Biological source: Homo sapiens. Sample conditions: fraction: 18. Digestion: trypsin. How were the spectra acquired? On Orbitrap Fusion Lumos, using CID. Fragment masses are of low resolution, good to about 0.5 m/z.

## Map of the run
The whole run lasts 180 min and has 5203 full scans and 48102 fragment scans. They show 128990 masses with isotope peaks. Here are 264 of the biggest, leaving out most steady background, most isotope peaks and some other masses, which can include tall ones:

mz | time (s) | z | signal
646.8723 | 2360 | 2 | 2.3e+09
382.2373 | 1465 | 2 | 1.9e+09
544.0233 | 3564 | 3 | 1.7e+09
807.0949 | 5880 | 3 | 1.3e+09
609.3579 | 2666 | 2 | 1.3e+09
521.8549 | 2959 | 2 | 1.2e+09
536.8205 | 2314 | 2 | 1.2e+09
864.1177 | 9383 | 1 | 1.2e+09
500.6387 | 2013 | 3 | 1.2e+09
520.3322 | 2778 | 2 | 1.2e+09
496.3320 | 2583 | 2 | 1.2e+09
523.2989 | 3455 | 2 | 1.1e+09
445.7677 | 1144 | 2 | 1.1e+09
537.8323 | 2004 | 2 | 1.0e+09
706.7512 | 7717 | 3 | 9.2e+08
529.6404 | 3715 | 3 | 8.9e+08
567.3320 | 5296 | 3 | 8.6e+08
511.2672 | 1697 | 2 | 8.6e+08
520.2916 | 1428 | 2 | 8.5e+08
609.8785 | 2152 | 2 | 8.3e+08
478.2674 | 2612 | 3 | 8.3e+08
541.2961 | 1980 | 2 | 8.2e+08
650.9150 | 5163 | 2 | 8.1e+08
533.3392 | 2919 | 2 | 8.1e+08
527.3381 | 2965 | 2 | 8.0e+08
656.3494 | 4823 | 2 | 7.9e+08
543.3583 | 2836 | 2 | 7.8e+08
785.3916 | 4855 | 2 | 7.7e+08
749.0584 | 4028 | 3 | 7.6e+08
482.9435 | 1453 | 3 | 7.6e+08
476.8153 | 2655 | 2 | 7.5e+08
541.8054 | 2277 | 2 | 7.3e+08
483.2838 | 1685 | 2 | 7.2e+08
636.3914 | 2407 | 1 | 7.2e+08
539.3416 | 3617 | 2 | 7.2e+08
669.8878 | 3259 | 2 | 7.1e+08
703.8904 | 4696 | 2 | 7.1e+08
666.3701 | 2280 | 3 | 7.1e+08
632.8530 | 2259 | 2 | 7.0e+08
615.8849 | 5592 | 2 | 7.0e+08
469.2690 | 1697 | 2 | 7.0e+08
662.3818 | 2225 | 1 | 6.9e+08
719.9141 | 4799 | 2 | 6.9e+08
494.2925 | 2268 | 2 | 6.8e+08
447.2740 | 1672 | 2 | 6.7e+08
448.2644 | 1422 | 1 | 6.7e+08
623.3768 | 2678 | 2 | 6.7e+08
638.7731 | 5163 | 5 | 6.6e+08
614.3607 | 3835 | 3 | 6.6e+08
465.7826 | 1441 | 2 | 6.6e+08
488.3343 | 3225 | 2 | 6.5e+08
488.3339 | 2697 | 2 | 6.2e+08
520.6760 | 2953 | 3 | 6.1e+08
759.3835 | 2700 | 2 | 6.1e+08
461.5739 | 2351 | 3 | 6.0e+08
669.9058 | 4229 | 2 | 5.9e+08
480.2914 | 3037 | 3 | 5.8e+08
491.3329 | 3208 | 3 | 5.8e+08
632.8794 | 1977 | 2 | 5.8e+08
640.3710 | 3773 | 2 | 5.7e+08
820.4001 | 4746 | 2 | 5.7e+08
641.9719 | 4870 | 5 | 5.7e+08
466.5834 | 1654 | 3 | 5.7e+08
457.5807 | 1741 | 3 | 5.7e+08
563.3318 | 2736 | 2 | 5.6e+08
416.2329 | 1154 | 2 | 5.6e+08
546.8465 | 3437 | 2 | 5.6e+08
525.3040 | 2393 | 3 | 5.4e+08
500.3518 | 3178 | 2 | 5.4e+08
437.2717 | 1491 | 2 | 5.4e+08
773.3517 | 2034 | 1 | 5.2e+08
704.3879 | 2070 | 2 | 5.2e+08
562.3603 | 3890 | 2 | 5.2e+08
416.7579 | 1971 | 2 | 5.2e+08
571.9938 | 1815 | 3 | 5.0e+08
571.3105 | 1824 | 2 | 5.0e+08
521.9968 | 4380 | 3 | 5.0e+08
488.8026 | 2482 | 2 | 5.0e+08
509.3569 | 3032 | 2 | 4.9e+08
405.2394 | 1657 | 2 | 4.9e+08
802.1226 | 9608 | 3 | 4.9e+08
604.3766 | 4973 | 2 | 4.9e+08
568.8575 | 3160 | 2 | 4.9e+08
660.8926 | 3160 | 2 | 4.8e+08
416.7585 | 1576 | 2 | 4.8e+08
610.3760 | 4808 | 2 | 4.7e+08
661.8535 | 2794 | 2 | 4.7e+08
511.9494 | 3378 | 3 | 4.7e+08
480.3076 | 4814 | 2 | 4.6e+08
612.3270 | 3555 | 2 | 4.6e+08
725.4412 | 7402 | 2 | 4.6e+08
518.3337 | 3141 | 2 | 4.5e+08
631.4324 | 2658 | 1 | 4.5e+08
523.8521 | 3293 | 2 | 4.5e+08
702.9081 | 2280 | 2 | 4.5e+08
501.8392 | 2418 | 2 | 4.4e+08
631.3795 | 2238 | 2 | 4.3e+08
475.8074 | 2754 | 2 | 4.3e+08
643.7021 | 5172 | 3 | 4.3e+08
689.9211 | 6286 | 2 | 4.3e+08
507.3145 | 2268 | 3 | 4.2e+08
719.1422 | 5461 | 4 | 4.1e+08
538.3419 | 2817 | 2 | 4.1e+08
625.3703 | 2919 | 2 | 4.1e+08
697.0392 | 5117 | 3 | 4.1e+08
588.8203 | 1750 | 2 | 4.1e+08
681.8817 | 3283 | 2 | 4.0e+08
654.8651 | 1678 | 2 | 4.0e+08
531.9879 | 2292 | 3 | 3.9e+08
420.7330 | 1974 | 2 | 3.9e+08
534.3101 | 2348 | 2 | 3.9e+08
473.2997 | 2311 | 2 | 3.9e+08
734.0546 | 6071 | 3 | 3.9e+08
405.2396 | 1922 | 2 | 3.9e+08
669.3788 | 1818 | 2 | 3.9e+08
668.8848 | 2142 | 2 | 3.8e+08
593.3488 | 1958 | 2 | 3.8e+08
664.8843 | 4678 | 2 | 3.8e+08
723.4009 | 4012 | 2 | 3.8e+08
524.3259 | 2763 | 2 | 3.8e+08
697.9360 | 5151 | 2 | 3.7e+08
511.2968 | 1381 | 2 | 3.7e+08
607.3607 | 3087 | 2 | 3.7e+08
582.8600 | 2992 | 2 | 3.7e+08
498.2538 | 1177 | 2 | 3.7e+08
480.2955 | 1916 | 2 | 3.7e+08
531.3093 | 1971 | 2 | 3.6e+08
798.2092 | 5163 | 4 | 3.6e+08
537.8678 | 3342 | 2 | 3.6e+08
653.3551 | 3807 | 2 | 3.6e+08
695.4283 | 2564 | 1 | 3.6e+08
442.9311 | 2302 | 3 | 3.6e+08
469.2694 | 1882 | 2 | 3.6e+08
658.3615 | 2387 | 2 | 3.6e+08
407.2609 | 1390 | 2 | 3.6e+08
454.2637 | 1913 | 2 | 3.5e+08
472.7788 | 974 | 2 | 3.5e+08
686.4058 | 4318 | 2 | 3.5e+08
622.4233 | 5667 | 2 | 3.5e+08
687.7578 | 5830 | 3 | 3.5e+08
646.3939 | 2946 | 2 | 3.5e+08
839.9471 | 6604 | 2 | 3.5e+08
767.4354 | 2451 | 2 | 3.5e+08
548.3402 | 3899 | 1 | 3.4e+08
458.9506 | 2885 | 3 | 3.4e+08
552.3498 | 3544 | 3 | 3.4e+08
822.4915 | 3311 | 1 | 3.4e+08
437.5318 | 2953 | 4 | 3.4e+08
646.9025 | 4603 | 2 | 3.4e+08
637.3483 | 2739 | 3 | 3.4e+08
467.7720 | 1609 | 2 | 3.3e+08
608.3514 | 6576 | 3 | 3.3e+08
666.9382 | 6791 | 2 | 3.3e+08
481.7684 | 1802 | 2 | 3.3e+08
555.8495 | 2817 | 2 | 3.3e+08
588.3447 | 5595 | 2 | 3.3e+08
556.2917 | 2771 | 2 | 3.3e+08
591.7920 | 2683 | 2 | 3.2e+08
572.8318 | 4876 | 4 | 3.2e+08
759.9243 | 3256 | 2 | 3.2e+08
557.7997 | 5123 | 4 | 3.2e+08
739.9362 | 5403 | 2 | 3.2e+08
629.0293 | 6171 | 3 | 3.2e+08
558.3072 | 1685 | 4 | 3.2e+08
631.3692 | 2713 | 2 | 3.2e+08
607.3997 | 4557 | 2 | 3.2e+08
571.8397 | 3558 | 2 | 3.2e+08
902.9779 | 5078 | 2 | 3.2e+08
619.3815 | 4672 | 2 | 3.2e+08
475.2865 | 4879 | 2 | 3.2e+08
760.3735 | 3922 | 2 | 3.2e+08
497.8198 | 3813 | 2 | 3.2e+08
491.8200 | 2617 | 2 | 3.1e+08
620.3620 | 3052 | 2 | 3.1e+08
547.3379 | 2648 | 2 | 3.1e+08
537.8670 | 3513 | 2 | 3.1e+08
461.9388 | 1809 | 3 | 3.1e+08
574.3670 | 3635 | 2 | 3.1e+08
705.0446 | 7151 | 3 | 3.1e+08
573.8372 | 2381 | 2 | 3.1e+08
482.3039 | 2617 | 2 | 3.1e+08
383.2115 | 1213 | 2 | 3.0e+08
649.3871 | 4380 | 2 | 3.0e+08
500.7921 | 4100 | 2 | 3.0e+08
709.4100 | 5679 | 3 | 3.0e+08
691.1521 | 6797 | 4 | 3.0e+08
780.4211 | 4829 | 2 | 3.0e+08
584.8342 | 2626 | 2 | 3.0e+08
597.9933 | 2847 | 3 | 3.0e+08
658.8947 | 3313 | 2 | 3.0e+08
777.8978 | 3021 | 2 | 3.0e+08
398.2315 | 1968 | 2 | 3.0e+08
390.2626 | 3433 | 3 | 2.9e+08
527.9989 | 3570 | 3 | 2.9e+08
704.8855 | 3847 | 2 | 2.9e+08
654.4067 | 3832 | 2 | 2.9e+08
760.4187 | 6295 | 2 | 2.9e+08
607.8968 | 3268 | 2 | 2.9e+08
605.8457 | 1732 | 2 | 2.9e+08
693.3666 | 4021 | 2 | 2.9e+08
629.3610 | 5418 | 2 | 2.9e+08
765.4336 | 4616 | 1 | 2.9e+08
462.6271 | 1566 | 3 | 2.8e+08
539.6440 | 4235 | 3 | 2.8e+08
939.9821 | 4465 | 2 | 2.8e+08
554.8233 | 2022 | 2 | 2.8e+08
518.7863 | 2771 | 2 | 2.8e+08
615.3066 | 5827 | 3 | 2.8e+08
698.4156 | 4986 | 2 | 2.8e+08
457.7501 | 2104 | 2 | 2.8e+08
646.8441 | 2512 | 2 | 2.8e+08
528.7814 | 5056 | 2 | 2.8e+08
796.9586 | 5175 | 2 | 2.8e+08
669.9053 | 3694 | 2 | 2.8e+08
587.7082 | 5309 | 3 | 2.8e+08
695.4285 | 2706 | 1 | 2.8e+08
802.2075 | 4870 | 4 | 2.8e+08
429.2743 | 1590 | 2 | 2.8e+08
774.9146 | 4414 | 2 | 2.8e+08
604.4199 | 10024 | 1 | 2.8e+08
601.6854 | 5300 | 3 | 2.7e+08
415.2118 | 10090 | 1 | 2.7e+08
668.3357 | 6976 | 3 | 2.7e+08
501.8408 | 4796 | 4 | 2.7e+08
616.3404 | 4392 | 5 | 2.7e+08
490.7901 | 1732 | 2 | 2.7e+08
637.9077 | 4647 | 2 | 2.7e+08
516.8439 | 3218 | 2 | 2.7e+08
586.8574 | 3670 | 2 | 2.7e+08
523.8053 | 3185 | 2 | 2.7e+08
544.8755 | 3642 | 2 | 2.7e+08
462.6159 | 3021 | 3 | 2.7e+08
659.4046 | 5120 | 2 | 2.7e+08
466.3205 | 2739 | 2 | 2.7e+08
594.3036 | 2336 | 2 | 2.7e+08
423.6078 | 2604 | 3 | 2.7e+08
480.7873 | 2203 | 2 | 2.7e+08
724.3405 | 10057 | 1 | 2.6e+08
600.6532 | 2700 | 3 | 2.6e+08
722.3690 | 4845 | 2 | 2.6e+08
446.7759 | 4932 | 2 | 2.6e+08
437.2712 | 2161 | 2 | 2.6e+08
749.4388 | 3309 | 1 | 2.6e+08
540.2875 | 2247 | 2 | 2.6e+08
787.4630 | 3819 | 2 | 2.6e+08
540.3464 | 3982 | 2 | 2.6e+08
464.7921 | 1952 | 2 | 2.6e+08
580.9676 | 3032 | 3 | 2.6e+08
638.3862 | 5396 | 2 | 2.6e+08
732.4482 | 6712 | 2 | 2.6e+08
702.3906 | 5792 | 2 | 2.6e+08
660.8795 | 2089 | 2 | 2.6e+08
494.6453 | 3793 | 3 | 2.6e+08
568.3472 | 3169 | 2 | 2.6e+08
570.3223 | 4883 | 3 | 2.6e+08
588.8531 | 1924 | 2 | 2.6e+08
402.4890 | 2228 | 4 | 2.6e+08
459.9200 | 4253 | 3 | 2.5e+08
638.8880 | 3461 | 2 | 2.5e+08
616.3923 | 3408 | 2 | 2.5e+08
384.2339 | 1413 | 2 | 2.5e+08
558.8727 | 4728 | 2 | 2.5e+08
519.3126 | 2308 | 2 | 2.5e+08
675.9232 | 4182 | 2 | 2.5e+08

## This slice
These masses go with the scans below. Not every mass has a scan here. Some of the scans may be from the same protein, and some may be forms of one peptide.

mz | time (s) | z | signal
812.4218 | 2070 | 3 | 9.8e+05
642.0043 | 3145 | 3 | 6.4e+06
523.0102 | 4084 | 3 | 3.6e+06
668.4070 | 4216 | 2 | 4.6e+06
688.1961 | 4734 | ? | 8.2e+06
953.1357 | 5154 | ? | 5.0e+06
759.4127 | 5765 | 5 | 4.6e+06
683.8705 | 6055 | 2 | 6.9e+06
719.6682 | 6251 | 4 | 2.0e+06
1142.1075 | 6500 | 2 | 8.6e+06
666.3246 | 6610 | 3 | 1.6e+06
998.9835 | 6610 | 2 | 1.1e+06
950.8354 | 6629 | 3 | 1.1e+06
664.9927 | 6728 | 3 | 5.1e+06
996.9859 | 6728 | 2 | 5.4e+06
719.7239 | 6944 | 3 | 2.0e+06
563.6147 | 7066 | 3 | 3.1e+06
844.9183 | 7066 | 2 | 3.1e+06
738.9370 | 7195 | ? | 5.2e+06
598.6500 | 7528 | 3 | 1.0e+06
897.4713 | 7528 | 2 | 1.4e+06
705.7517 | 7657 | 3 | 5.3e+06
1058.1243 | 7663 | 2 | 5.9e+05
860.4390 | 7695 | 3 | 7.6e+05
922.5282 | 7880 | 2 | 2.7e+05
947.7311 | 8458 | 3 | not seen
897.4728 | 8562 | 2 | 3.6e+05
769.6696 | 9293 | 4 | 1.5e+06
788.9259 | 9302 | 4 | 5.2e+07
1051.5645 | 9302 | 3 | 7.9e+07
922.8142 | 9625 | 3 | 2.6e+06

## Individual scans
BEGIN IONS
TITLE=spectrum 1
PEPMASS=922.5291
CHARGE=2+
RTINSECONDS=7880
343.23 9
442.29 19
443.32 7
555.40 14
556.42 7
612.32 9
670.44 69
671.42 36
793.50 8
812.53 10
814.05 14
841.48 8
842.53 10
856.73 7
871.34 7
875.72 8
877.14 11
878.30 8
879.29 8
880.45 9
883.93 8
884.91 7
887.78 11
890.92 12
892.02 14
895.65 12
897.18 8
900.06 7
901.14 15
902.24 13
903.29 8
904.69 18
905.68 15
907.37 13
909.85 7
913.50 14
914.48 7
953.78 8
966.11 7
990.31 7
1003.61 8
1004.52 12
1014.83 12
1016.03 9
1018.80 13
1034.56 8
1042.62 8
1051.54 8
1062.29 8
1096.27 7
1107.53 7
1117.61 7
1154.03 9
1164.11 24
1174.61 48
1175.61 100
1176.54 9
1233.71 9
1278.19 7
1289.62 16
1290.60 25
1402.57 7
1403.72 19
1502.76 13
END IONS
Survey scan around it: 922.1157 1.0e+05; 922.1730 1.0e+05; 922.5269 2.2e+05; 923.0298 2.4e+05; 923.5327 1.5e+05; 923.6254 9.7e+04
Likeliest peptide: [TMT6plex]-LVIN[Deamidated]GNPITIFQER
Certainty: less likely, 35%
Not ruled out: none of these, more likely than not, 65%
Protein: Glyceraldehyde-3-phosphate dehydrogenase (GAPDH, P04406), if the peptide is right
Annotation:
m/z 670.44: b(4)
m/z 1174.61: y(10)
m/z 671.42: b(4) 13C
m/z 442.29: b(2)
m/z 1289.62: y(11)
m/z 913.50: p-H2O++
m/z 555.40: b(3)
m/z 343.23: b(1)
m/z 793.50: y(6)
m/z 1051.54: b(8)
m/z 1034.56: b(8)-NH3
m/z 1003.61: y(8)
m/z 841.48: b(6)
m/z 1117.61: y(9)
m/z 443.32: b(2) 13C
m/z 556.42: b(3) 13C

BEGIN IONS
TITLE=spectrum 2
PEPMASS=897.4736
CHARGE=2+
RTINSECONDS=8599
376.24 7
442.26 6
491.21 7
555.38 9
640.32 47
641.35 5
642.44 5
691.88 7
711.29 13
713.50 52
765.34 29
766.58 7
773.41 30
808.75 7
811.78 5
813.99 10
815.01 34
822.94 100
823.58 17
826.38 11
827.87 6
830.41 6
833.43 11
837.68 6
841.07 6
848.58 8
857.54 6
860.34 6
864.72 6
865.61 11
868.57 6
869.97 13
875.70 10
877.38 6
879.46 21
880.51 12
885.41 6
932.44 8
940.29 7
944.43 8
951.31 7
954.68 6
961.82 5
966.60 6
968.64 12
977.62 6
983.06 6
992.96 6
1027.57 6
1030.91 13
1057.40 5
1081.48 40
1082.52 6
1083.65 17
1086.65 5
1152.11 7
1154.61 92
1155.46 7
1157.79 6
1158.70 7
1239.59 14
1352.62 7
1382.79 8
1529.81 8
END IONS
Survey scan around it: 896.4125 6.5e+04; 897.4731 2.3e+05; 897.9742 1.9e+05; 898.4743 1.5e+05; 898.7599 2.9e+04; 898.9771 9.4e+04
Likeliest peptide: [TMT6plex]-VIISAPSADAPMFVM[Oxidation]
Certainty: highly likely, 95%
Not ruled out: none found
Protein: Glyceraldehyde-3-phosphate dehydrogenase (GAPDH, P04406)
Annotation:
m/z 1154.61: b(10)
m/z 713.50: b(5)
m/z 640.32: y(5)
m/z 1081.48: y(10)
m/z 879.46: y(8)-H2O or b(7)-H2O
m/z 1083.65: b(9)
m/z 1239.59: y(12)
m/z 711.29: y(6)
m/z 968.64: b(8)
m/z 826.38: y(7)
m/z 555.38: b(3)
m/z 1529.81: b(13)
m/z 1382.79: b(12)
m/z 1155.46: b(10) 13C
m/z 1352.62: y(13)
m/z 442.26: b(2)
m/z 1082.52: y(10) 13C
m/z 641.35: y(5) 13C
m/z 642.44: b(4)

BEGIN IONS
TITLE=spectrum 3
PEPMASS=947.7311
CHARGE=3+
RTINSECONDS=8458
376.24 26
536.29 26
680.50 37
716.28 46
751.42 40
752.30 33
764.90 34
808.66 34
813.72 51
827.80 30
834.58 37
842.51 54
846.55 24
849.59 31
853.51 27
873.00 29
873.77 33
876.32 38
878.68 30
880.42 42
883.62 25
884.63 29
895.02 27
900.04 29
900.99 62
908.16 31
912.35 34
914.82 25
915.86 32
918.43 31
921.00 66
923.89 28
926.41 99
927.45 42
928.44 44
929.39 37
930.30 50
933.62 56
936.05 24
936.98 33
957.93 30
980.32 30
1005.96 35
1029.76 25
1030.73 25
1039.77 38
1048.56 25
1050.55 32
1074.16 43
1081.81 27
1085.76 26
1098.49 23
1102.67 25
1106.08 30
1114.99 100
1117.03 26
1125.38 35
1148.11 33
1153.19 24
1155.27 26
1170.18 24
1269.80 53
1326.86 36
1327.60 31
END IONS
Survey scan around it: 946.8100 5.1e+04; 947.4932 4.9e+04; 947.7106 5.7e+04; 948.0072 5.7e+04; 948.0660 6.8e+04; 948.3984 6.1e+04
Likeliest peptide: not identified

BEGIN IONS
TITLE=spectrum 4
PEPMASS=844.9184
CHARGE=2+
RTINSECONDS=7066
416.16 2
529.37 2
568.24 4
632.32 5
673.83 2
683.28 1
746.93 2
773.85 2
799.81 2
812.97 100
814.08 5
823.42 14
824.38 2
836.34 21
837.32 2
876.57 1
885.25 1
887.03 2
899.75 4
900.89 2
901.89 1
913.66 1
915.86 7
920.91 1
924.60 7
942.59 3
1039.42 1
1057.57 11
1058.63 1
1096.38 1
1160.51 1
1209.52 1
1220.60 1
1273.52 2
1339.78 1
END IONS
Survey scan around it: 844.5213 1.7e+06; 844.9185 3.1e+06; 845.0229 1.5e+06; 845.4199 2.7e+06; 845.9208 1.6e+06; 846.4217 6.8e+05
Likeliest peptide: [TMT6plex]-WLGGAVEDYFM[Oxidation]R
Certainty: almost certain, 99%
Not ruled out: none found
Protein: Pre-rRNA-processing protein TSR2 homolog (TSR2, Q969E8)
Annotation:
m/z 1057.57: b(8)
m/z 924.60: b(7)-H2O
m/z 632.32: y(4)
m/z 568.24: b(3)-H2O
m/z 942.59: b(7)
m/z 1058.63: b(8) 13C
m/z 1220.60: b(9)

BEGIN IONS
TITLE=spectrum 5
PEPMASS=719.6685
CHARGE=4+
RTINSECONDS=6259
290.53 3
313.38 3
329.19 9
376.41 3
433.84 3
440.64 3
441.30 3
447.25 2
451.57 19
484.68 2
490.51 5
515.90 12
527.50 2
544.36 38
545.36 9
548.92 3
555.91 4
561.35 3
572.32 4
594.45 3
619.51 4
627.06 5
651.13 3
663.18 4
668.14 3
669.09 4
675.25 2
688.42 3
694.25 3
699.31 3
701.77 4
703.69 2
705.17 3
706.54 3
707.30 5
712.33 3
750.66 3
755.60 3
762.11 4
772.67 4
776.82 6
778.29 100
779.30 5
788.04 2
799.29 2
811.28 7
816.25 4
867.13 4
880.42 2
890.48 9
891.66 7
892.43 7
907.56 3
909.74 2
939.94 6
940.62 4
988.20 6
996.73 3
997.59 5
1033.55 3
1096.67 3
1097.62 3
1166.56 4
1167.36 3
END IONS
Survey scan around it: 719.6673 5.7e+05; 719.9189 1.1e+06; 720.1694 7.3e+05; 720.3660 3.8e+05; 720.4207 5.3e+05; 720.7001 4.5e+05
Likeliest peptide: [TMT6plex]-VPTANVSVVDLTC[Trioxidation]RLEK[TMT6plex]PAK[TMT6plex]
Certainty: more likely than not, 80%
Not ruled out: none of these, less likely, 20%
Protein: Glyceraldehyde-3-phosphate dehydrogenase (GAPDH, P04406), if the peptide is right
Annotation:
m/z 778.29: b(17)+++
m/z 544.36: y(3)
m/z 451.57: y(4)++
m/z 515.90: y(5)++
m/z 329.19: b(1)
m/z 545.36: y(3) 13C
m/z 890.48: y(11)++
m/z 997.59: b(8)
m/z 712.33: b(5)
m/z 1096.67: b(9)
m/z 447.25: y(2)

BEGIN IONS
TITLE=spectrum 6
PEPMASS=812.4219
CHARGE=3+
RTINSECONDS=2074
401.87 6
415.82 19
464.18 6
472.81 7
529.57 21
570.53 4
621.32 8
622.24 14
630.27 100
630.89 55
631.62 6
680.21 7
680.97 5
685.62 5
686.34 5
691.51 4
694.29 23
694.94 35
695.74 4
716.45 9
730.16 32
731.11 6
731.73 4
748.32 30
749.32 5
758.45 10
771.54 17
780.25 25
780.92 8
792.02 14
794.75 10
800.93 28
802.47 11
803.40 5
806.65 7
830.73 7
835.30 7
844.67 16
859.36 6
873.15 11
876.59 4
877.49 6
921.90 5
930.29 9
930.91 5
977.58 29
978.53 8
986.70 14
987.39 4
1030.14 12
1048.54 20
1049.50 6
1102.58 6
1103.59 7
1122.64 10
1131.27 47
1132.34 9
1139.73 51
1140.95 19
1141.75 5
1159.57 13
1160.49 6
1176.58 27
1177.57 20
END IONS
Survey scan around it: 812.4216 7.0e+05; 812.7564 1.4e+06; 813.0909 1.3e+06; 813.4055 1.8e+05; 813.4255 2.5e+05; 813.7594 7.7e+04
Likeliest peptide: [TMT6plex]-NK[TMT6plex]EINSDQATQGNISSDR
Certainty: almost certain, 99%
Not ruled out: none found
Protein: Sister chromatid cohesion protein PDS5 homolog A (PDS5A, Q29RF7)
Annotation:
m/z 630.27: b(7)++
m/z 1131.27: b(17)++
m/z 730.16: b(9)++
m/z 748.32: y(7)
m/z 977.58: y(9)
m/z 1176.58: y(11)
m/z 780.25: b(10)++
m/z 529.57: b(5)++
m/z 1177.57: y(11) 13C
m/z 1048.54: y(10)
m/z 415.82: b(3)++
m/z 771.54: b(10)-H2O++
m/z 844.67: b(11)++
m/z 986.70: b(14)++
m/z 1159.57: y(11)-NH3
m/z 1030.14: b(15)++
m/z 802.47: a(3)
m/z 873.15: b(12)++
m/z 930.29: b(13)++
m/z 978.53: y(9) 13C
m/z 830.73: b(3)
m/z 1049.50: y(10) 13C
m/z 1160.49: y(11)-NH3 13C
m/z 464.18: y(4)
m/z 749.32: y(7) 13C
m/z 876.59: y(8)
m/z 691.51: y(6)

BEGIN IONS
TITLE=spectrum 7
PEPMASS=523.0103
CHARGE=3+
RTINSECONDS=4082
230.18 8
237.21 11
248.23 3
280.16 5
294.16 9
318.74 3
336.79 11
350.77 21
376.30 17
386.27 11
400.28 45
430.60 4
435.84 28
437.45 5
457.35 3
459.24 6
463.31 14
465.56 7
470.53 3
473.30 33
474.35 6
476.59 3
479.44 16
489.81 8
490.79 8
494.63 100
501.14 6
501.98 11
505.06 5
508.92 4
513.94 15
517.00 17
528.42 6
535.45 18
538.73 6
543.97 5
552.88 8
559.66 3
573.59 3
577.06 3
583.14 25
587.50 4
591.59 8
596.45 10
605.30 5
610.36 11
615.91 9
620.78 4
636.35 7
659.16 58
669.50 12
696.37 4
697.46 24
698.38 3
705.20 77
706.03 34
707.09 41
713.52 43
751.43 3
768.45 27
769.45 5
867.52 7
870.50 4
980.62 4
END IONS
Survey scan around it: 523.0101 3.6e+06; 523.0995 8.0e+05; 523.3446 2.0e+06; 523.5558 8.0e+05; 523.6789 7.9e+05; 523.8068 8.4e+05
Likeliest peptide: [TMT6plex]-K[TMT6plex]IVASFSK[TMT6plex]
Certainty: almost certain, 99%
Not ruled out: none found
Protein: F-box only protein 21 (FBXO21, O94952)
Annotation:
m/z 400.28: b(3)++
m/z 435.84: b(4)++
m/z 768.45: y(5)
m/z 697.46: y(4)
m/z 350.77: b(2)++
m/z 517.00: p-H2O+++
m/z 376.30: y(1)
m/z 479.44: b(5)++
m/z 463.31: y(2)
m/z 610.36: y(3)
m/z 596.45: b(7)++
m/z 294.16: b(1)++
m/z 490.79: y(7)++
m/z 552.88: b(6)++
m/z 867.52: y(6)
m/z 769.45: y(5) 13C
m/z 980.62: y(7)
m/z 751.43: y(5)-NH3
m/z 698.38: y(4) 13C

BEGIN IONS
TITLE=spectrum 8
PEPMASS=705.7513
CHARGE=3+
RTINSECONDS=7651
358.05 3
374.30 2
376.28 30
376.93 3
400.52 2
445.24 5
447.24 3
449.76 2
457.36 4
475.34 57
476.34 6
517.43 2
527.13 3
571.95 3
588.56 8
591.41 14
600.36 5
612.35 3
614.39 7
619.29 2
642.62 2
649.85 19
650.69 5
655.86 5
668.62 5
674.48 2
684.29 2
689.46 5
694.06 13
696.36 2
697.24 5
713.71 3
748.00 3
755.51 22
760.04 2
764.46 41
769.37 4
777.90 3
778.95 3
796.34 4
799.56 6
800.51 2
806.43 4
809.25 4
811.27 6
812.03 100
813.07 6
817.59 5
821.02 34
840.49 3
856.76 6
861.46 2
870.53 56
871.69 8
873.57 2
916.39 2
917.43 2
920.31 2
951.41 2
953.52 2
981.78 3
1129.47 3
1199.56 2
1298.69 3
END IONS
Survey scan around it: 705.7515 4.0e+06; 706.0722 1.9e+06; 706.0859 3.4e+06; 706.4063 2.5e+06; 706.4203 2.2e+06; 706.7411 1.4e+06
Likeliest peptide: [TMT6plex]-NSGPALTESLVQTLVK[TMT6plex]
Certainty: almost certain, 99%
Not ruled out: none found
Protein: Cyclin-dependent kinase 12 (CDK12, Q9NYV4)
Annotation:
m/z 812.03: b(14)-H2O++
m/z 475.34: y(2)
m/z 870.53: b(7) or b(15)++
m/z 764.46: b(13)++
m/z 821.02: b(14)++
m/z 376.28: y(1)
m/z 755.51: b(13)-H2O++
m/z 649.85: b(11)++
m/z 591.41: b(10)-H2O++
m/z 588.56: y(3)
m/z 799.56: y(5)-H2O
m/z 476.34: y(2) 13C
m/z 817.59: y(5)
m/z 600.36: b(10)++
m/z 689.46: y(4)
m/z 457.36: y(2)-H2O
m/z 1298.69: b(11)

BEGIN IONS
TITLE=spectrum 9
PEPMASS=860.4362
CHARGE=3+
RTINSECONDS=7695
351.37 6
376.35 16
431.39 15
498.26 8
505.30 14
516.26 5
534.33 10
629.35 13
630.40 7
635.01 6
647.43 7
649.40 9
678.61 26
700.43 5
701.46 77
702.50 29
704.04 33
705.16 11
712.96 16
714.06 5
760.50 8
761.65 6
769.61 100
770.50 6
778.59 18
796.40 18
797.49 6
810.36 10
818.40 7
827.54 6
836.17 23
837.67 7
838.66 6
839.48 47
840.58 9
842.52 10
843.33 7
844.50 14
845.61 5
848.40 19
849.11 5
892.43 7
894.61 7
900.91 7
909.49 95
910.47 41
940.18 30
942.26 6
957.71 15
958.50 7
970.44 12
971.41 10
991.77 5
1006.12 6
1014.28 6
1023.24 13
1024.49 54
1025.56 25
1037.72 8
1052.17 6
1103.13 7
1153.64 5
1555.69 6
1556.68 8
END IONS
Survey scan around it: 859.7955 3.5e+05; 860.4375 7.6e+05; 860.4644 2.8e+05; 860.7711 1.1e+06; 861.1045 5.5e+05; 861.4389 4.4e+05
Likeliest peptide: [TMT6plex]-SC[Carbamidomethyl]TAFLPFDSSLYC[Carbamidomethyl]PVEK[TMT6plex]
Certainty: almost certain, 99%
Not ruled out: none found
Protein: Histone-lysine N-methyltransferase SETMAR (SETMAR, Q53H47)
Annotation:
m/z 769.61: b(12)-H2O++
m/z 909.49: b(6)
m/z 701.46: y(4)
m/z 1024.49: y(6)
m/z 910.47: b(6) 13C
m/z 940.18: b(14)++
m/z 702.50: y(4) 13C
m/z 678.61: b(10)++
m/z 1025.56: y(6) 13C
m/z 836.17: y(12)++
m/z 778.59: b(12)++ or y(11)-H2O++
m/z 796.40: b(5)
m/z 376.35: y(1)
m/z 712.96: b(11)-H2O++
m/z 431.39: y(5)++
m/z 844.50: y(5)-NH3
m/z 505.30: y(2)
m/z 649.40: b(4)
m/z 647.43: y(9)-H2O++
m/z 797.49: b(5) 13C
m/z 1052.17: y(16)++
m/z 635.01: b(9)++
m/z 1555.69: b(12)
m/z 351.37: y(4)++
m/z 845.61: y(5)-NH3 13C
m/z 1153.64: b(8)

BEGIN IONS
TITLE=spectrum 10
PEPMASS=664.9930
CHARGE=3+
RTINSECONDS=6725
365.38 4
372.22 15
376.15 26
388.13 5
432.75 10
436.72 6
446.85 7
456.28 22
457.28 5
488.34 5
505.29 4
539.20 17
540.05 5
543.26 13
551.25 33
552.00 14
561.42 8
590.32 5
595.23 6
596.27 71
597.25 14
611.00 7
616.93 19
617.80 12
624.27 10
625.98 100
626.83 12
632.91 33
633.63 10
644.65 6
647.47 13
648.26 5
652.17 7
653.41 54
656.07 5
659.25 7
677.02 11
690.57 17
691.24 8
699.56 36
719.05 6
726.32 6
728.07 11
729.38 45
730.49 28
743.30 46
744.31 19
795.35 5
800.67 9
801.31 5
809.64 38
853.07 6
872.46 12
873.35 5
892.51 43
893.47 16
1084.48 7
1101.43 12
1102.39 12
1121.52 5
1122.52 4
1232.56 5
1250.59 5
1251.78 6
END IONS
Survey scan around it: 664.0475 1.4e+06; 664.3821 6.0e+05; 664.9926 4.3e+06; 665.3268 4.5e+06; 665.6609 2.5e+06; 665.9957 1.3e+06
Likeliest peptide: [TMT6plex]-LISWYDNEFGYSNR
Certainty: almost certain, 99%
Not ruled out: none found
Protein: Glyceraldehyde-3-phosphate dehydrogenase (GAPDH, P04406)
Annotation:
m/z 625.98: b(8)++
m/z 596.27: y(5)
m/z 743.30: y(6)
m/z 729.38: b(4)
m/z 892.51: b(5)
m/z 809.64: b(11)++
m/z 699.56: b(9)++
m/z 551.25: y(9)++
m/z 632.91: y(10)++
m/z 730.49: b(4) 13C
m/z 376.15: y(3)
m/z 456.28: b(2)
m/z 616.93: b(8)-H2O++
m/z 744.31: y(6) 13C
m/z 690.57: b(9)-H2O++
m/z 539.20: y(4)
m/z 893.47: b(5) 13C
m/z 372.22: y(6)++
m/z 597.25: y(5) 13C
m/z 543.26: b(3)
m/z 1101.43: y(9)
m/z 872.46: y(7)
m/z 728.07: b(10)++
m/z 561.42: b(7)++
m/z 436.72: y(7)++
m/z 853.07: b(12)++
m/z 1250.59: b(8)
m/z 1232.56: b(8)-H2O
m/z 1121.52: b(7)
m/z 540.05: y(4) 13C
m/z 457.28: b(2) 13C
m/z 873.35: y(7) 13C
m/z 1122.52: b(7) 13C

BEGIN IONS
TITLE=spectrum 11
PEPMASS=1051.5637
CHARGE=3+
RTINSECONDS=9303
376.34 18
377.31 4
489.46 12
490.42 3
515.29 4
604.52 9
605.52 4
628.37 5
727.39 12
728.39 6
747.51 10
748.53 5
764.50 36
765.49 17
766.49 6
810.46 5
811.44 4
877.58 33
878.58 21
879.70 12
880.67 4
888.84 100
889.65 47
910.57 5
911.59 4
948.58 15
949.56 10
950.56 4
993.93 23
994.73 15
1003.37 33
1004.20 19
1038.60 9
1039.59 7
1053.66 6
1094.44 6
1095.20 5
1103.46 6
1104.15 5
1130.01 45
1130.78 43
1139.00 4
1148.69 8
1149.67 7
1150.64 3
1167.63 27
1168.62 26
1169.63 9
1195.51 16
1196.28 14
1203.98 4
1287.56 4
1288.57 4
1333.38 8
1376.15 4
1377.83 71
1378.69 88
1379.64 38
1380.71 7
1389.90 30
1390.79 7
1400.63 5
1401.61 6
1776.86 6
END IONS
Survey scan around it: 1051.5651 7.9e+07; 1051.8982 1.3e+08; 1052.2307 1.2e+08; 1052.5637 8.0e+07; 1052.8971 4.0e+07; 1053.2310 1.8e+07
Likeliest peptide: [TMT6plex]-YLLQYQEPIPC[Carbamidomethyl]EQLVTALC[Carbamidomethyl]DIK[TMT6plex]
Certainty: almost certain, 99%
Not ruled out: none found
Protein: Proteasome subunit alpha type-4 (PSMA4, P25789)
Annotation:
m/z 888.84: y(13)++
m/z 1377.83: b(9)
m/z 1130.01: b(17)-H2O++
m/z 764.50: y(4)
m/z 877.58: y(5)
m/z 1003.37: b(14)++
m/z 1389.90: y(10)
m/z 1167.63: b(7)
m/z 993.93: y(15)++
m/z 878.58: y(5) 13C
m/z 376.34: y(1)
m/z 765.49: y(4) 13C
m/z 1195.51: b(18)++
m/z 948.58: y(6)
m/z 489.46: y(2)
m/z 949.56: y(6) 13C
m/z 747.51: b(4)
m/z 1038.60: b(6)
m/z 604.52: y(3)
m/z 1148.69: y(8)
m/z 1390.79: y(10) 13C
m/z 1039.59: b(6) 13C
m/z 910.57: b(5)
m/z 748.53: b(4) 13C
m/z 377.31: y(1) 13C
m/z 911.59: b(5) 13C
m/z 605.52: y(3) 13C
m/z 490.42: y(2) 13C

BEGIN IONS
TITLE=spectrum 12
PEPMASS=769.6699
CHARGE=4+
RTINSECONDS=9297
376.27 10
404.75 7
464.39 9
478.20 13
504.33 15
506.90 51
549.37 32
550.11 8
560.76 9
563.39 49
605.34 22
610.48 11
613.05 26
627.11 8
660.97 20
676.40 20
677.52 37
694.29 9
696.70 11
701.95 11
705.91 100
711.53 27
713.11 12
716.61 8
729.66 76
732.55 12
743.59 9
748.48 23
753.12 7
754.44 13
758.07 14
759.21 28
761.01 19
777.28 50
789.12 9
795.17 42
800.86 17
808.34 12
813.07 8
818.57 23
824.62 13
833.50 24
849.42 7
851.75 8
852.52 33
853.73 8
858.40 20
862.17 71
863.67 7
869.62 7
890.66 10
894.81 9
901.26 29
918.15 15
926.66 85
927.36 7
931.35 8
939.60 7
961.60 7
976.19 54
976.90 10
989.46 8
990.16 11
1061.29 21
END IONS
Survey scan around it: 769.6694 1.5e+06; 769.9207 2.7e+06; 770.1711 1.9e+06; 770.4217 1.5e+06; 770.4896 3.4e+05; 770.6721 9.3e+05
Likeliest peptide: no peptide assigned

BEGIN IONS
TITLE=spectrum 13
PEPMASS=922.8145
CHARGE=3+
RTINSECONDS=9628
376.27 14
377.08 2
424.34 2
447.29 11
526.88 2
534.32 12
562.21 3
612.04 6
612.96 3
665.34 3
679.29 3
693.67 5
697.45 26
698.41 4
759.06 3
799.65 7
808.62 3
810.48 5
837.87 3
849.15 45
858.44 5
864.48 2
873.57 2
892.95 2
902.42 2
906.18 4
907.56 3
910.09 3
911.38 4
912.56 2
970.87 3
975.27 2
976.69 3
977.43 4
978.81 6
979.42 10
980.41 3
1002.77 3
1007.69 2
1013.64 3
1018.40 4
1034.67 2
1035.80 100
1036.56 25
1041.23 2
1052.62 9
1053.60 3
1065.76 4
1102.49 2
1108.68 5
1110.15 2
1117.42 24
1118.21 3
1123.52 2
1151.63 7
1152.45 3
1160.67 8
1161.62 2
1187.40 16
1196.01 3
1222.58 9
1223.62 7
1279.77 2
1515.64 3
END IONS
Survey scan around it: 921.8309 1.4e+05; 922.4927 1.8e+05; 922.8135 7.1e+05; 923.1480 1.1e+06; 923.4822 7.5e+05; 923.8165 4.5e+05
Likeliest peptide: [TMT6plex]-YPEDLEFVYETVQNIYSAK[TMT6plex]
Certainty: almost certain, 99%
Not ruled out: none found
Protein: F-box only protein 21 (FBXO21, O94952)
Annotation:
m/z 1035.80: b(15)++
m/z 849.15: b(12)-H2O++
m/z 697.45: y(4)
m/z 1117.42: b(16)++
m/z 1187.40: y(18)++ or b(18)-H2O++
m/z 376.27: y(1)
m/z 534.32: y(3)
m/z 447.29: y(2)
m/z 979.42: b(14)++
m/z 1222.58: b(8)
m/z 1052.62: y(7)
m/z 1160.67: b(17)++
m/z 1151.63: y(8)
m/z 1223.62: b(8) 13C
m/z 810.48: y(5)
m/z 698.41: y(4) 13C
m/z 1053.60: y(7) 13C
m/z 1152.45: y(8) 13C
m/z 377.08: y(1) 13C
m/z 1123.52: b(7)
m/z 526.88: y(7)++

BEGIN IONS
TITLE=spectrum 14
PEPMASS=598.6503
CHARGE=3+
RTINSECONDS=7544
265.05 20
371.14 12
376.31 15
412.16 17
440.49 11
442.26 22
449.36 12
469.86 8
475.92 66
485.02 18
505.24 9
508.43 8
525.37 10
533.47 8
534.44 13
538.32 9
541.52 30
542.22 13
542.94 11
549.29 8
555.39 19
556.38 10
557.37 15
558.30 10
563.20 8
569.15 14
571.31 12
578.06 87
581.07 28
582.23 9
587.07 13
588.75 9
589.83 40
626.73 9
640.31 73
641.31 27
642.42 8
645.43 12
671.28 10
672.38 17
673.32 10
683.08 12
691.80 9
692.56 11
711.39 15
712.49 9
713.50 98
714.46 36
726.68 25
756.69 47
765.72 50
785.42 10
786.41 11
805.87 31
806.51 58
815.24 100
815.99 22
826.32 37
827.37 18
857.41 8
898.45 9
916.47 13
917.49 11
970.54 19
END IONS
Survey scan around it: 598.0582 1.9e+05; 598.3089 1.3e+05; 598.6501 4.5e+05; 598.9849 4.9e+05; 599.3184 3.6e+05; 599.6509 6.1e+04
The same neutral mass as scan 2, at another charge, but 18 min earlier. The peaks in common include scan 2's b(2), b(3), b(4), b(5), y(5), y(6) and y(7).
Likeliest peptide: [TMT6plex]-VIISAPSADAPMFVM[Oxidation]
Certainty: almost certain, 99%
Not ruled out: none found
Protein: Glyceraldehyde-3-phosphate dehydrogenase (GAPDH, P04406)
Annotation:
m/z 815.24: b(14)++
m/z 713.50: b(5)
m/z 578.06: b(10)++
m/z 640.31: y(5)
m/z 475.92: b(8)-H2O++
m/z 765.72: b(13)++
m/z 826.32: y(7)
m/z 714.46: b(5) 13C
m/z 805.87: b(14)-H2O++
m/z 641.31: y(5) 13C
m/z 442.26: b(2)
m/z 265.05: y(2)
m/z 555.39: b(3)
m/z 827.37: y(7) 13C
m/z 485.02: b(8)++
m/z 412.16: y(3)
m/z 711.39: y(6)
m/z 542.22: b(9)++
m/z 449.36: b(7)++
m/z 691.80: b(12)++
m/z 533.47: b(9)-H2O++
m/z 642.42: b(4)

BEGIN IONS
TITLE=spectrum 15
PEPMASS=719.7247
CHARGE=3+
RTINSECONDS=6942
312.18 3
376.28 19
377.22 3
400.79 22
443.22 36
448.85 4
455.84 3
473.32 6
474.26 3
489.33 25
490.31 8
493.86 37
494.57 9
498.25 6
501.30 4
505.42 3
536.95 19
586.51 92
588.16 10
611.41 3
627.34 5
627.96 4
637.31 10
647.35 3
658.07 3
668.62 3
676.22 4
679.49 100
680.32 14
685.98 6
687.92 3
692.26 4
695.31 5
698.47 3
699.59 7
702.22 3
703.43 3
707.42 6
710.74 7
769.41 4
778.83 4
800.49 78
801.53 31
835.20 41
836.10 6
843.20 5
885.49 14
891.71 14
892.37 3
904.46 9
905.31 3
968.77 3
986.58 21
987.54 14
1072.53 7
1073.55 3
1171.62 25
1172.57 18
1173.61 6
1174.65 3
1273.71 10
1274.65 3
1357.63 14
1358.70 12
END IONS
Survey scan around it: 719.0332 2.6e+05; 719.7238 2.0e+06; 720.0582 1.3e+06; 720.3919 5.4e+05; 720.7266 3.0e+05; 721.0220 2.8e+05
Likeliest peptide: [TMT6plex]-LC[Carbamidomethyl]GSPC[Carbamidomethyl]PAVWPDVIK[TMT6plex]
Certainty: more likely than not, 80%
Not ruled out: [TMT6plex]-IC[Carbamidomethyl]GSPC[Carbamidomethyl]PAVWPDVIK[TMT6plex], less likely, 15%
Protein: Cyclin-dependent kinase 12 (CDK12, Q9NYV4) (or a close relative)
Annotation (first sequence):
m/z 679.49: b(10)++
m/z 586.51: b(9)++
m/z 800.49: y(5)
m/z 835.20: b(13)++
m/z 493.86: y(6)++
m/z 801.53: y(5) 13C
m/z 489.33: y(2)
m/z 1171.62: b(9)
m/z 400.79: y(5)++
m/z 986.58: y(6)
m/z 536.95: b(8)++
m/z 376.28: y(1)
m/z 1172.57: b(9) 13C
m/z 987.54: y(6) 13C
m/z 891.71: b(14)++
m/z 1357.63: b(10)
m/z 1358.70: b(10) 13C
m/z 904.46: b(6)
m/z 490.31: y(2) 13C
m/z 1072.53: b(8)
m/z 707.42: y(10)++
m/z 627.34: y(9)++
m/z 501.30: b(7)++
m/z 703.43: y(4)
m/z 647.35: b(4)
m/z 1073.55: b(8) 13C
m/z 905.31: b(6) 13C
m/z 377.22: y(1) 13C

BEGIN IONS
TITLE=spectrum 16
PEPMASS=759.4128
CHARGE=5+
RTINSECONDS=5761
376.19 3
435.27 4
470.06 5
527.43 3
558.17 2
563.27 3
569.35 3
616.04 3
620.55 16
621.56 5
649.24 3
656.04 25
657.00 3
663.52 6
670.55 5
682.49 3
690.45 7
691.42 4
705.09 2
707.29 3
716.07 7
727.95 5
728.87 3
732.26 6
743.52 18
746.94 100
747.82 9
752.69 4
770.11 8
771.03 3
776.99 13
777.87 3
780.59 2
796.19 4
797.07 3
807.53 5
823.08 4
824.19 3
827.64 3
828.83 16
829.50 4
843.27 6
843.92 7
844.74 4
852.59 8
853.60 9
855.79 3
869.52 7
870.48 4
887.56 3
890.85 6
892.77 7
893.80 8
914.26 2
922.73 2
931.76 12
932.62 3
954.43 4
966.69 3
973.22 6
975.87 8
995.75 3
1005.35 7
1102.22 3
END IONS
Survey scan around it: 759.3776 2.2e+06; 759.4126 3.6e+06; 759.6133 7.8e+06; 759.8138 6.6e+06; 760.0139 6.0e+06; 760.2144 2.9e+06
Likeliest peptide: [TMT6plex]-RVIISAPSADAPMFVM[Oxidation]GVNHEK[TMT6plex]YDNSLK[TMT6plex]
Certainty: highly likely, 90%
Not ruled out: [TMT6plex]-RVIISAPSADAPM[Oxidation]FVMGVNHEK[TMT6plex]YDNSLK[TMT6plex], less likely, 5%
Protein: Glyceraldehyde-3-phosphate dehydrogenase (GAPDH, P04406)
Annotation (first sequence):
m/z 656.04: b(11)++
m/z 620.55: b(10)++
m/z 828.83: y(17)+++
m/z 931.76: y(12)++
m/z 853.60: y(10)++
m/z 770.11: b(13)++
m/z 975.87: y(22)+++
m/z 690.45: y(4)
m/z 869.52: b(6)
m/z 870.48: b(6) 13C
m/z 376.19: y(1)

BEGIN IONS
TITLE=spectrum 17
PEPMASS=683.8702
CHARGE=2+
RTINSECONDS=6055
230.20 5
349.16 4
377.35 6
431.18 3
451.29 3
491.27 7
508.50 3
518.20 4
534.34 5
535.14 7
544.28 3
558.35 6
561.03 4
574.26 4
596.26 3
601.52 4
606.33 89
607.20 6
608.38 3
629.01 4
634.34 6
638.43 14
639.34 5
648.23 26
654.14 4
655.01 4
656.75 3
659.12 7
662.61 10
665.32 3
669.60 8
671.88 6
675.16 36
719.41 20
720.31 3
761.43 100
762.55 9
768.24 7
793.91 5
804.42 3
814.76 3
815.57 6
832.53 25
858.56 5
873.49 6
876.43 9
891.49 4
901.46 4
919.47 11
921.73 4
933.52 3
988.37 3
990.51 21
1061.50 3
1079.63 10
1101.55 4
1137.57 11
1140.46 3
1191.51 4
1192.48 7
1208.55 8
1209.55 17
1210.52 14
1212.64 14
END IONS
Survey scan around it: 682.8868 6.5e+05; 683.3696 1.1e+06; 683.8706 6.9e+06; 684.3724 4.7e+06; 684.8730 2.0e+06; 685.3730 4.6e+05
Likeliest peptide: [TMT6plex]-FNDLISC[Carbamidomethyl]IR
Certainty: almost certain, 99%
Not ruled out: none found
Protein: SLIT-ROBO Rho GTPase-activating protein 1 (SRGAP1, Q7Z6B7)
Annotation:
m/z 761.43: y(6)
m/z 606.33: b(3)
m/z 675.16: p-H2O++
m/z 648.23: y(5)
m/z 832.53: b(5)
m/z 990.51: y(8)
m/z 719.41: b(4)
m/z 919.47: b(6)
m/z 1079.63: b(7)
m/z 762.55: y(6) 13C
m/z 876.43: y(7)
m/z 491.27: b(2)
m/z 1192.48: b(8)
m/z 607.20: b(3) 13C
m/z 377.35: b(1)
m/z 901.46: b(6)-H2O
m/z 518.20: y(4)-NH3
m/z 891.49: a(6)
m/z 349.16: a(1)
m/z 1061.50: b(7)-H2O
m/z 431.18: y(3)-NH3
m/z 720.31: b(4) 13C

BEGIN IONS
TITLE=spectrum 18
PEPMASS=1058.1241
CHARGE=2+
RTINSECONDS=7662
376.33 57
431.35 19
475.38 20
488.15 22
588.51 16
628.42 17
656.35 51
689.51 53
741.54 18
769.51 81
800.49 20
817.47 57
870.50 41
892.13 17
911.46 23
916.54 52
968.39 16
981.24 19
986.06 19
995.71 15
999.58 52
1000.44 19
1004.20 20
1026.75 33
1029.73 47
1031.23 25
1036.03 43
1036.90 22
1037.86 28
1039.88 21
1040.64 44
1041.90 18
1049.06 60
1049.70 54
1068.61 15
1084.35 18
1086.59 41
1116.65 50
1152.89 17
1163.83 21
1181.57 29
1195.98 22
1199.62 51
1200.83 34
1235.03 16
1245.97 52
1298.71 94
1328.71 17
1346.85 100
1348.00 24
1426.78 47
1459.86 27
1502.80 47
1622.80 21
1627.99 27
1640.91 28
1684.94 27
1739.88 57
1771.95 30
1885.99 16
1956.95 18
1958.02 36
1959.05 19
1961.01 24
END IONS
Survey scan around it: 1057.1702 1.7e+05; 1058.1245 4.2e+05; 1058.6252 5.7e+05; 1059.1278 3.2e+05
The same neutral mass as scan 8, in a different charge state and at about the same time. Shared peaks include scan 8's b(11), y(1), y(2), y(3), y(4) and y(5).
Likeliest peptide: [TMT6plex]-NSGPALTESLVQTLVK[TMT6plex]
Certainty: almost certain, 99%
Not ruled out: none found
Protein: Cyclin-dependent kinase 12 (CDK12, Q9NYV4)
Annotation:
m/z 1346.85: y(10)
m/z 1298.71: b(11)
m/z 769.51: b(6)
m/z 1049.06: p-H2O++
m/z 817.47: y(5)
m/z 376.33: y(1)
m/z 1739.88: b(15)
m/z 689.51: y(4)
m/z 916.54: y(6)
m/z 999.58: b(8)
m/z 1199.62: b(10)
m/z 656.35: b(5)
m/z 1116.65: y(8)
m/z 1029.73: y(7)
m/z 1426.78: b(12)
m/z 870.50: b(7)
m/z 1086.59: b(9)
m/z 1771.95: y(15)
m/z 1181.57: b(10)-H2O
m/z 1640.91: b(14)
m/z 1459.86: y(11)
m/z 1627.99: y(13)
m/z 1684.94: y(14)
m/z 1348.00: y(10) 13C
m/z 488.15: b(3)
m/z 800.49: y(5)-NH3
m/z 475.38: y(2)
m/z 1000.44: b(8) 13C
m/z 431.35: b(2)
m/z 741.54: a(6)
m/z 628.42: a(5)
m/z 1328.71: y(10)-H2O
m/z 588.51: y(3)
m/z 1068.61: b(9)-H2O

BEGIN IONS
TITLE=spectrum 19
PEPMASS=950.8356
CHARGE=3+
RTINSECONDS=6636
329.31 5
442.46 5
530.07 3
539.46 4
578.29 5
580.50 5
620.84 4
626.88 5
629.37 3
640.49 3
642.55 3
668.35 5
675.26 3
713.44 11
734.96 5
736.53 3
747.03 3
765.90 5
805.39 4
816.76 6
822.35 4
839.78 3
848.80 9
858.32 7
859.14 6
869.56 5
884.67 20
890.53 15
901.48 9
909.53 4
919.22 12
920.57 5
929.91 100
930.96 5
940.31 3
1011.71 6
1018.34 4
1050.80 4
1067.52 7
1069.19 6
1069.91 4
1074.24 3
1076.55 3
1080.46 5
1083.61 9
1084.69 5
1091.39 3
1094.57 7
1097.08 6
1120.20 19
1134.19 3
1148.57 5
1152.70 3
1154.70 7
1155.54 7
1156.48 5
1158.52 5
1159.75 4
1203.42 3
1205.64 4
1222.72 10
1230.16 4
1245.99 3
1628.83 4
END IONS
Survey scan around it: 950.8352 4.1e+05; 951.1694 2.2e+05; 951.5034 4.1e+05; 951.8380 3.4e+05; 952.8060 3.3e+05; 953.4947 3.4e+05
Against scan 2, this peptide measures about 1056.55 Da heavier. The peaks in common include scan 2's b(4), b(5), b(9) and b(10).
Likeliest peptide: [TMT6plex]-VIISAPSADAPMFVM[Oxidation]GVNHEK[TMT6plex]Y
Certainty: almost certain, 98%
Not ruled out: none found
Protein: Glyceraldehyde-3-phosphate dehydrogenase (GAPDH, P04406)
Annotation:
m/z 884.67: y(13)++
m/z 890.53: b(21)+++
m/z 713.44: b(5)
m/z 1222.72: y(8)
m/z 901.48: y(5)-H2O
m/z 848.80: y(12)++
m/z 1083.61: b(9)
m/z 1154.70: b(10)
m/z 734.96: y(10)++
m/z 668.35: y(3)
m/z 329.31: b(1)
m/z 1084.69: b(9) 13C
m/z 1148.57: y(19)++
m/z 869.56: a(7)
m/z 805.39: y(4)
m/z 1628.83: b(14)
m/z 539.46: y(2)
m/z 642.55: b(4)

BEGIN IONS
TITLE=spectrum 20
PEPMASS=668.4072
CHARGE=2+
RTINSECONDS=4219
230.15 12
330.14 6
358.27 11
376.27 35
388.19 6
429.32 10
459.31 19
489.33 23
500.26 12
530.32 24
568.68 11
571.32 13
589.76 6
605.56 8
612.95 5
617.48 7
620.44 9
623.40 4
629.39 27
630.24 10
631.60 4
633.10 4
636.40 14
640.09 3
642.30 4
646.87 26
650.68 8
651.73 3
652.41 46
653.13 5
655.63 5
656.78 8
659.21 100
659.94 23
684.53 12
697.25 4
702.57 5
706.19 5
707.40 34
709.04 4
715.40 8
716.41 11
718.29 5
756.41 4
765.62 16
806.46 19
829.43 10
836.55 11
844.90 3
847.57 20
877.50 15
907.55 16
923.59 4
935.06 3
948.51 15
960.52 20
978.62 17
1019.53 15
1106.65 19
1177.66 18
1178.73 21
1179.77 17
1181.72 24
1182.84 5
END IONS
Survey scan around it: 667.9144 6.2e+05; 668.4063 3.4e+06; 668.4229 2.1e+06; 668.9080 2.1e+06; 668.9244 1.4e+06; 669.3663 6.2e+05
Likeliest peptide: [TMT6plex]-SAAAVSMLK[TMT6plex]
Certainty: almost certain, 99%
Not ruled out: none found
Protein: Proteasome subunit alpha type-4 (PSMA4, P25789)
Annotation:
m/z 659.21: p-H2O++
m/z 376.27: y(1)
m/z 707.40: y(4)
m/z 629.39: b(5)
m/z 530.32: b(4)
m/z 489.33: y(2)
m/z 960.52: b(8)
m/z 847.57: b(7)
m/z 806.46: y(5)
m/z 459.31: b(3)
m/z 948.51: y(7)
m/z 877.50: y(6)
m/z 1019.53: y(8)
m/z 358.27: y(1)-H2O
m/z 716.41: b(6)
m/z 829.43: b(7)-H2O
m/z 630.24: b(5) 13C
m/z 620.44: y(3)
m/z 388.19: b(2)

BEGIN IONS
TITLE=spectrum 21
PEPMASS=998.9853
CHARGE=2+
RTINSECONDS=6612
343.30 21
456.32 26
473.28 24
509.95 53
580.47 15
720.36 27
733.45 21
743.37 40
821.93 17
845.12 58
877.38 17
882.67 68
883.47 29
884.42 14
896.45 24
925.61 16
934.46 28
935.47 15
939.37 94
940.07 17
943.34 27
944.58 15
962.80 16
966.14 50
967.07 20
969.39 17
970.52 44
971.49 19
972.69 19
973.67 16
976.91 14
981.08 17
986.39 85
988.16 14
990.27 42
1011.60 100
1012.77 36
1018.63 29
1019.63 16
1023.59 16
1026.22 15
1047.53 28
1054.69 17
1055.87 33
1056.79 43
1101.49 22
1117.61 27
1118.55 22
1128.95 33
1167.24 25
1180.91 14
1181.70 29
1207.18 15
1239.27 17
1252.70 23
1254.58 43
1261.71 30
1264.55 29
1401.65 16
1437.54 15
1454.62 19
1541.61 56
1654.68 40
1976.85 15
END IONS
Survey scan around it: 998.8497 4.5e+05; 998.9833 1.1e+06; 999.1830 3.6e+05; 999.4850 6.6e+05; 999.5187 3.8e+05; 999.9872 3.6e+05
Compared with scan 10, this peptide measures about 4.00 Da heavier. The peaks in common include scan 10's b(2), y(6) and y(9). Shifted by that mass: that scan's b(4) to 733.45, b(5) to 896.45, b(8) to 1254.58.
Likeliest peptide: [TMT6plex]-LISW[Trp->Kynurenin]YDNEFGYSNR
Certainty: highly likely, 90%
Not ruled out: none found
Protein: Glyceraldehyde-3-phosphate dehydrogenase (GAPDH, P04406)
Annotation:
m/z 1011.60: b(6)
m/z 986.39: y(8)
m/z 1541.61: y(12)
m/z 1254.58: b(8)
m/z 990.27: p-H2O++
m/z 1654.68: y(13)
m/z 743.37: y(6)
m/z 1012.77: b(6) 13C
m/z 1264.55: y(10)
m/z 456.32: b(2)
m/z 896.45: b(5)
m/z 1101.49: y(9)
m/z 733.45: b(4)
m/z 343.30: b(1)
m/z 1454.62: y(11)
m/z 969.39: y(8)-NH3
m/z 1401.65: b(9)
m/z 1437.54: y(11)-NH3

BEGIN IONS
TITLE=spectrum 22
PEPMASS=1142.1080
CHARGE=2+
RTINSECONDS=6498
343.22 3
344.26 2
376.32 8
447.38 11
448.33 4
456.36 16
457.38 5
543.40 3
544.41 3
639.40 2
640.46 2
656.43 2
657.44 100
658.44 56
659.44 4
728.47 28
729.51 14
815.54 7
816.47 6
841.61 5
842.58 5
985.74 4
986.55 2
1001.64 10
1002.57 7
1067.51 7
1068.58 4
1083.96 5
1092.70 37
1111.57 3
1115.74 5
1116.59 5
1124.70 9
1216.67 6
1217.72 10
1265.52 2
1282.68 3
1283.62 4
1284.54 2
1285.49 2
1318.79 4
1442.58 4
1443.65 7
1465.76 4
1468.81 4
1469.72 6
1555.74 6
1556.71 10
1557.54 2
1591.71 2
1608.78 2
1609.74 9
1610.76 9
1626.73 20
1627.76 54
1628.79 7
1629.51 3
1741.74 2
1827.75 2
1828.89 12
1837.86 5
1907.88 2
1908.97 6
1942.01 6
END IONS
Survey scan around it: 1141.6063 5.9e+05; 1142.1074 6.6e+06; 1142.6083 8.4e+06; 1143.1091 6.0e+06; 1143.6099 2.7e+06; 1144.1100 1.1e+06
Likeliest peptide: [TMT6plex]-IISNASC[Trioxidation]TTNC[Carbamidomethyl]LAPLAK[TMT6plex]
Certainty: more likely than not, 65%
Not ruled out: none of these, less likely, 35%
Protein: Glyceraldehyde-3-phosphate dehydrogenase (GAPDH, P04406), if the peptide is right
Annotation:
m/z 657.44: y(4) or b(4)
m/z 728.47: b(5) or y(5)
m/z 1626.73: b(13) or y(13)
m/z 456.36: b(2)
m/z 447.38: y(2)
m/z 1001.64: y(7)
m/z 1609.74: b(13)-NH3 or y(13)-NH3
m/z 376.32: y(1)
m/z 1067.51: b(8)
m/z 815.54: b(6)
m/z 1002.57: y(7) 13C
m/z 1216.67: y(9)
m/z 1115.74: y(8)
m/z 841.61: y(6)
m/z 457.38: b(2) 13C
m/z 1116.59: y(8) 13C
m/z 1068.58: b(8) 13C
m/z 448.33: y(2) 13C
m/z 1468.81: y(11)
m/z 1442.58: b(11)
m/z 343.22: b(1)
m/z 1282.68: b(10)
m/z 1827.75: y(15)
m/z 1265.52: b(10)-NH3
m/z 639.40: b(4)-H2O
m/z 1907.88: b(16)

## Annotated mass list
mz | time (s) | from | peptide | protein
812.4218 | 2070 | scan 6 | [TMT6plex]-NK[TMT6plex]EINSDQATQGNISSDR | PDS5A
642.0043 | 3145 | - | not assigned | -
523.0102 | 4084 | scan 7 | [TMT6plex]-K[TMT6plex]IVASFSK[TMT6plex] | FBXO21
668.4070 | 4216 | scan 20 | [TMT6plex]-SAAAVSMLK[TMT6plex] | PSMA4
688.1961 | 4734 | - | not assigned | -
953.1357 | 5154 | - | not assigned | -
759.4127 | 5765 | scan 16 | [TMT6plex]-RVIISAPSADAPMFVM[Oxidation]GVNHEK[TMT6plex]YDNSLK[TMT6plex] (site uncertain) | GAPDH
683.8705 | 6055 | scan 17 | [TMT6plex]-FNDLISC[Carbamidomethyl]IR | SRGAP1
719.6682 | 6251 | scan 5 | [TMT6plex]-VPTANVSVVDLTC[Trioxidation]RLEK[TMT6plex]PAK[TMT6plex] (uncertain) | GAPDH, if the peptide is right
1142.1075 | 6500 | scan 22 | [TMT6plex]-IISNASC[Trioxidation]TTNC[Carbamidomethyl]LAPLAK[TMT6plex] (uncertain) | GAPDH, if the peptide is right
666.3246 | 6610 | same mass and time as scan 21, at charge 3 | [TMT6plex]-LISW[Trp->Kynurenin]YDNEFGYSNR | GAPDH
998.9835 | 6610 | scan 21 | [TMT6plex]-LISW[Trp->Kynurenin]YDNEFGYSNR | GAPDH
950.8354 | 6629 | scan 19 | [TMT6plex]-VIISAPSADAPMFVM[Oxidation]GVNHEK[TMT6plex]Y | GAPDH
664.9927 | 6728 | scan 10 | [TMT6plex]-LISWYDNEFGYSNR | GAPDH
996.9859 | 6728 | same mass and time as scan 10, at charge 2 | [TMT6plex]-LISWYDNEFGYSNR | GAPDH
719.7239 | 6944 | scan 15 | [TMT6plex]-LC[Carbamidomethyl]GSPC[Carbamidomethyl]PAVWPDVIK[TMT6plex] (I or L uncertain) | CDK12 (or a close relative)
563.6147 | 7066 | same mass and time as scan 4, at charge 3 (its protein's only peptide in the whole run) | [TMT6plex]-WLGGAVEDYFM[Oxidation]R | TSR2 (rests on one peptide)
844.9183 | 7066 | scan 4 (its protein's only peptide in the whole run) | [TMT6plex]-WLGGAVEDYFM[Oxidation]R | TSR2 (rests on one peptide)
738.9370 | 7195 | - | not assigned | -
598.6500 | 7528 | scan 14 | [TMT6plex]-VIISAPSADAPMFVM[Oxidation] | GAPDH
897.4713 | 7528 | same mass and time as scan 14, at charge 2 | [TMT6plex]-VIISAPSADAPMFVM[Oxidation] | GAPDH
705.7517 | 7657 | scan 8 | [TMT6plex]-NSGPALTESLVQTLVK[TMT6plex] | CDK12
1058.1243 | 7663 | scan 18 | [TMT6plex]-NSGPALTESLVQTLVK[TMT6plex] | CDK12
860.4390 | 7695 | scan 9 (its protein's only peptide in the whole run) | [TMT6plex]-SC[Carbamidomethyl]TAFLPFDSSLYC[Carbamidomethyl]PVEK[TMT6plex] | SETMAR (rests on one peptide)
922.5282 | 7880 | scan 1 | [TMT6plex]-LVIN[Deamidated]GNPITIFQER (only a guess) | GAPDH, if the peptide is right
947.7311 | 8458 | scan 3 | not assigned | -
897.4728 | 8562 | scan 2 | [TMT6plex]-VIISAPSADAPMFVM[Oxidation] | GAPDH
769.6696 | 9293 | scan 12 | not assigned | -
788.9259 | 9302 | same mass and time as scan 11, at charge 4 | [TMT6plex]-YLLQYQEPIPC[Carbamidomethyl]EQLVTALC[Carbamidomethyl]DIK[TMT6plex] | PSMA4
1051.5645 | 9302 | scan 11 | [TMT6plex]-YLLQYQEPIPC[Carbamidomethyl]EQLVTALC[Carbamidomethyl]DIK[TMT6plex] | PSMA4
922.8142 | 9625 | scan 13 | [TMT6plex]-YPEDLEFVYETVQNIYSAK[TMT6plex] | FBXO21

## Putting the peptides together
- Scans 2, 10, 14, 16, 19 and 21: 4 peptides of Glyceraldehyde-3-phosphate dehydrogenase (GAPDH, P04406). These scans cover residues 118-145 and 310-323 of its 335 residues. Scans 1, 5 and 22 may belong here too.
- Scans 7 and 13: 2 peptides of F-box only protein 21 (FBXO21, O94952). These scans cover residues 112-119 and 604-622 of its 628 residues.
- Scans 8, 15 and 18: 2 peptides of Cyclin-dependent kinase 12 (CDK12, Q9NYV4). These scans cover residues 951-965 and 1357-1372 of its 1490 residues. 1 of the peptides could also come from a close relative.
- Scans 11 and 20: 2 peptides of Proteasome subunit alpha type-4 (PSMA4, P25789). These scans cover residues 97-118 and 168-176 of its 261 residues.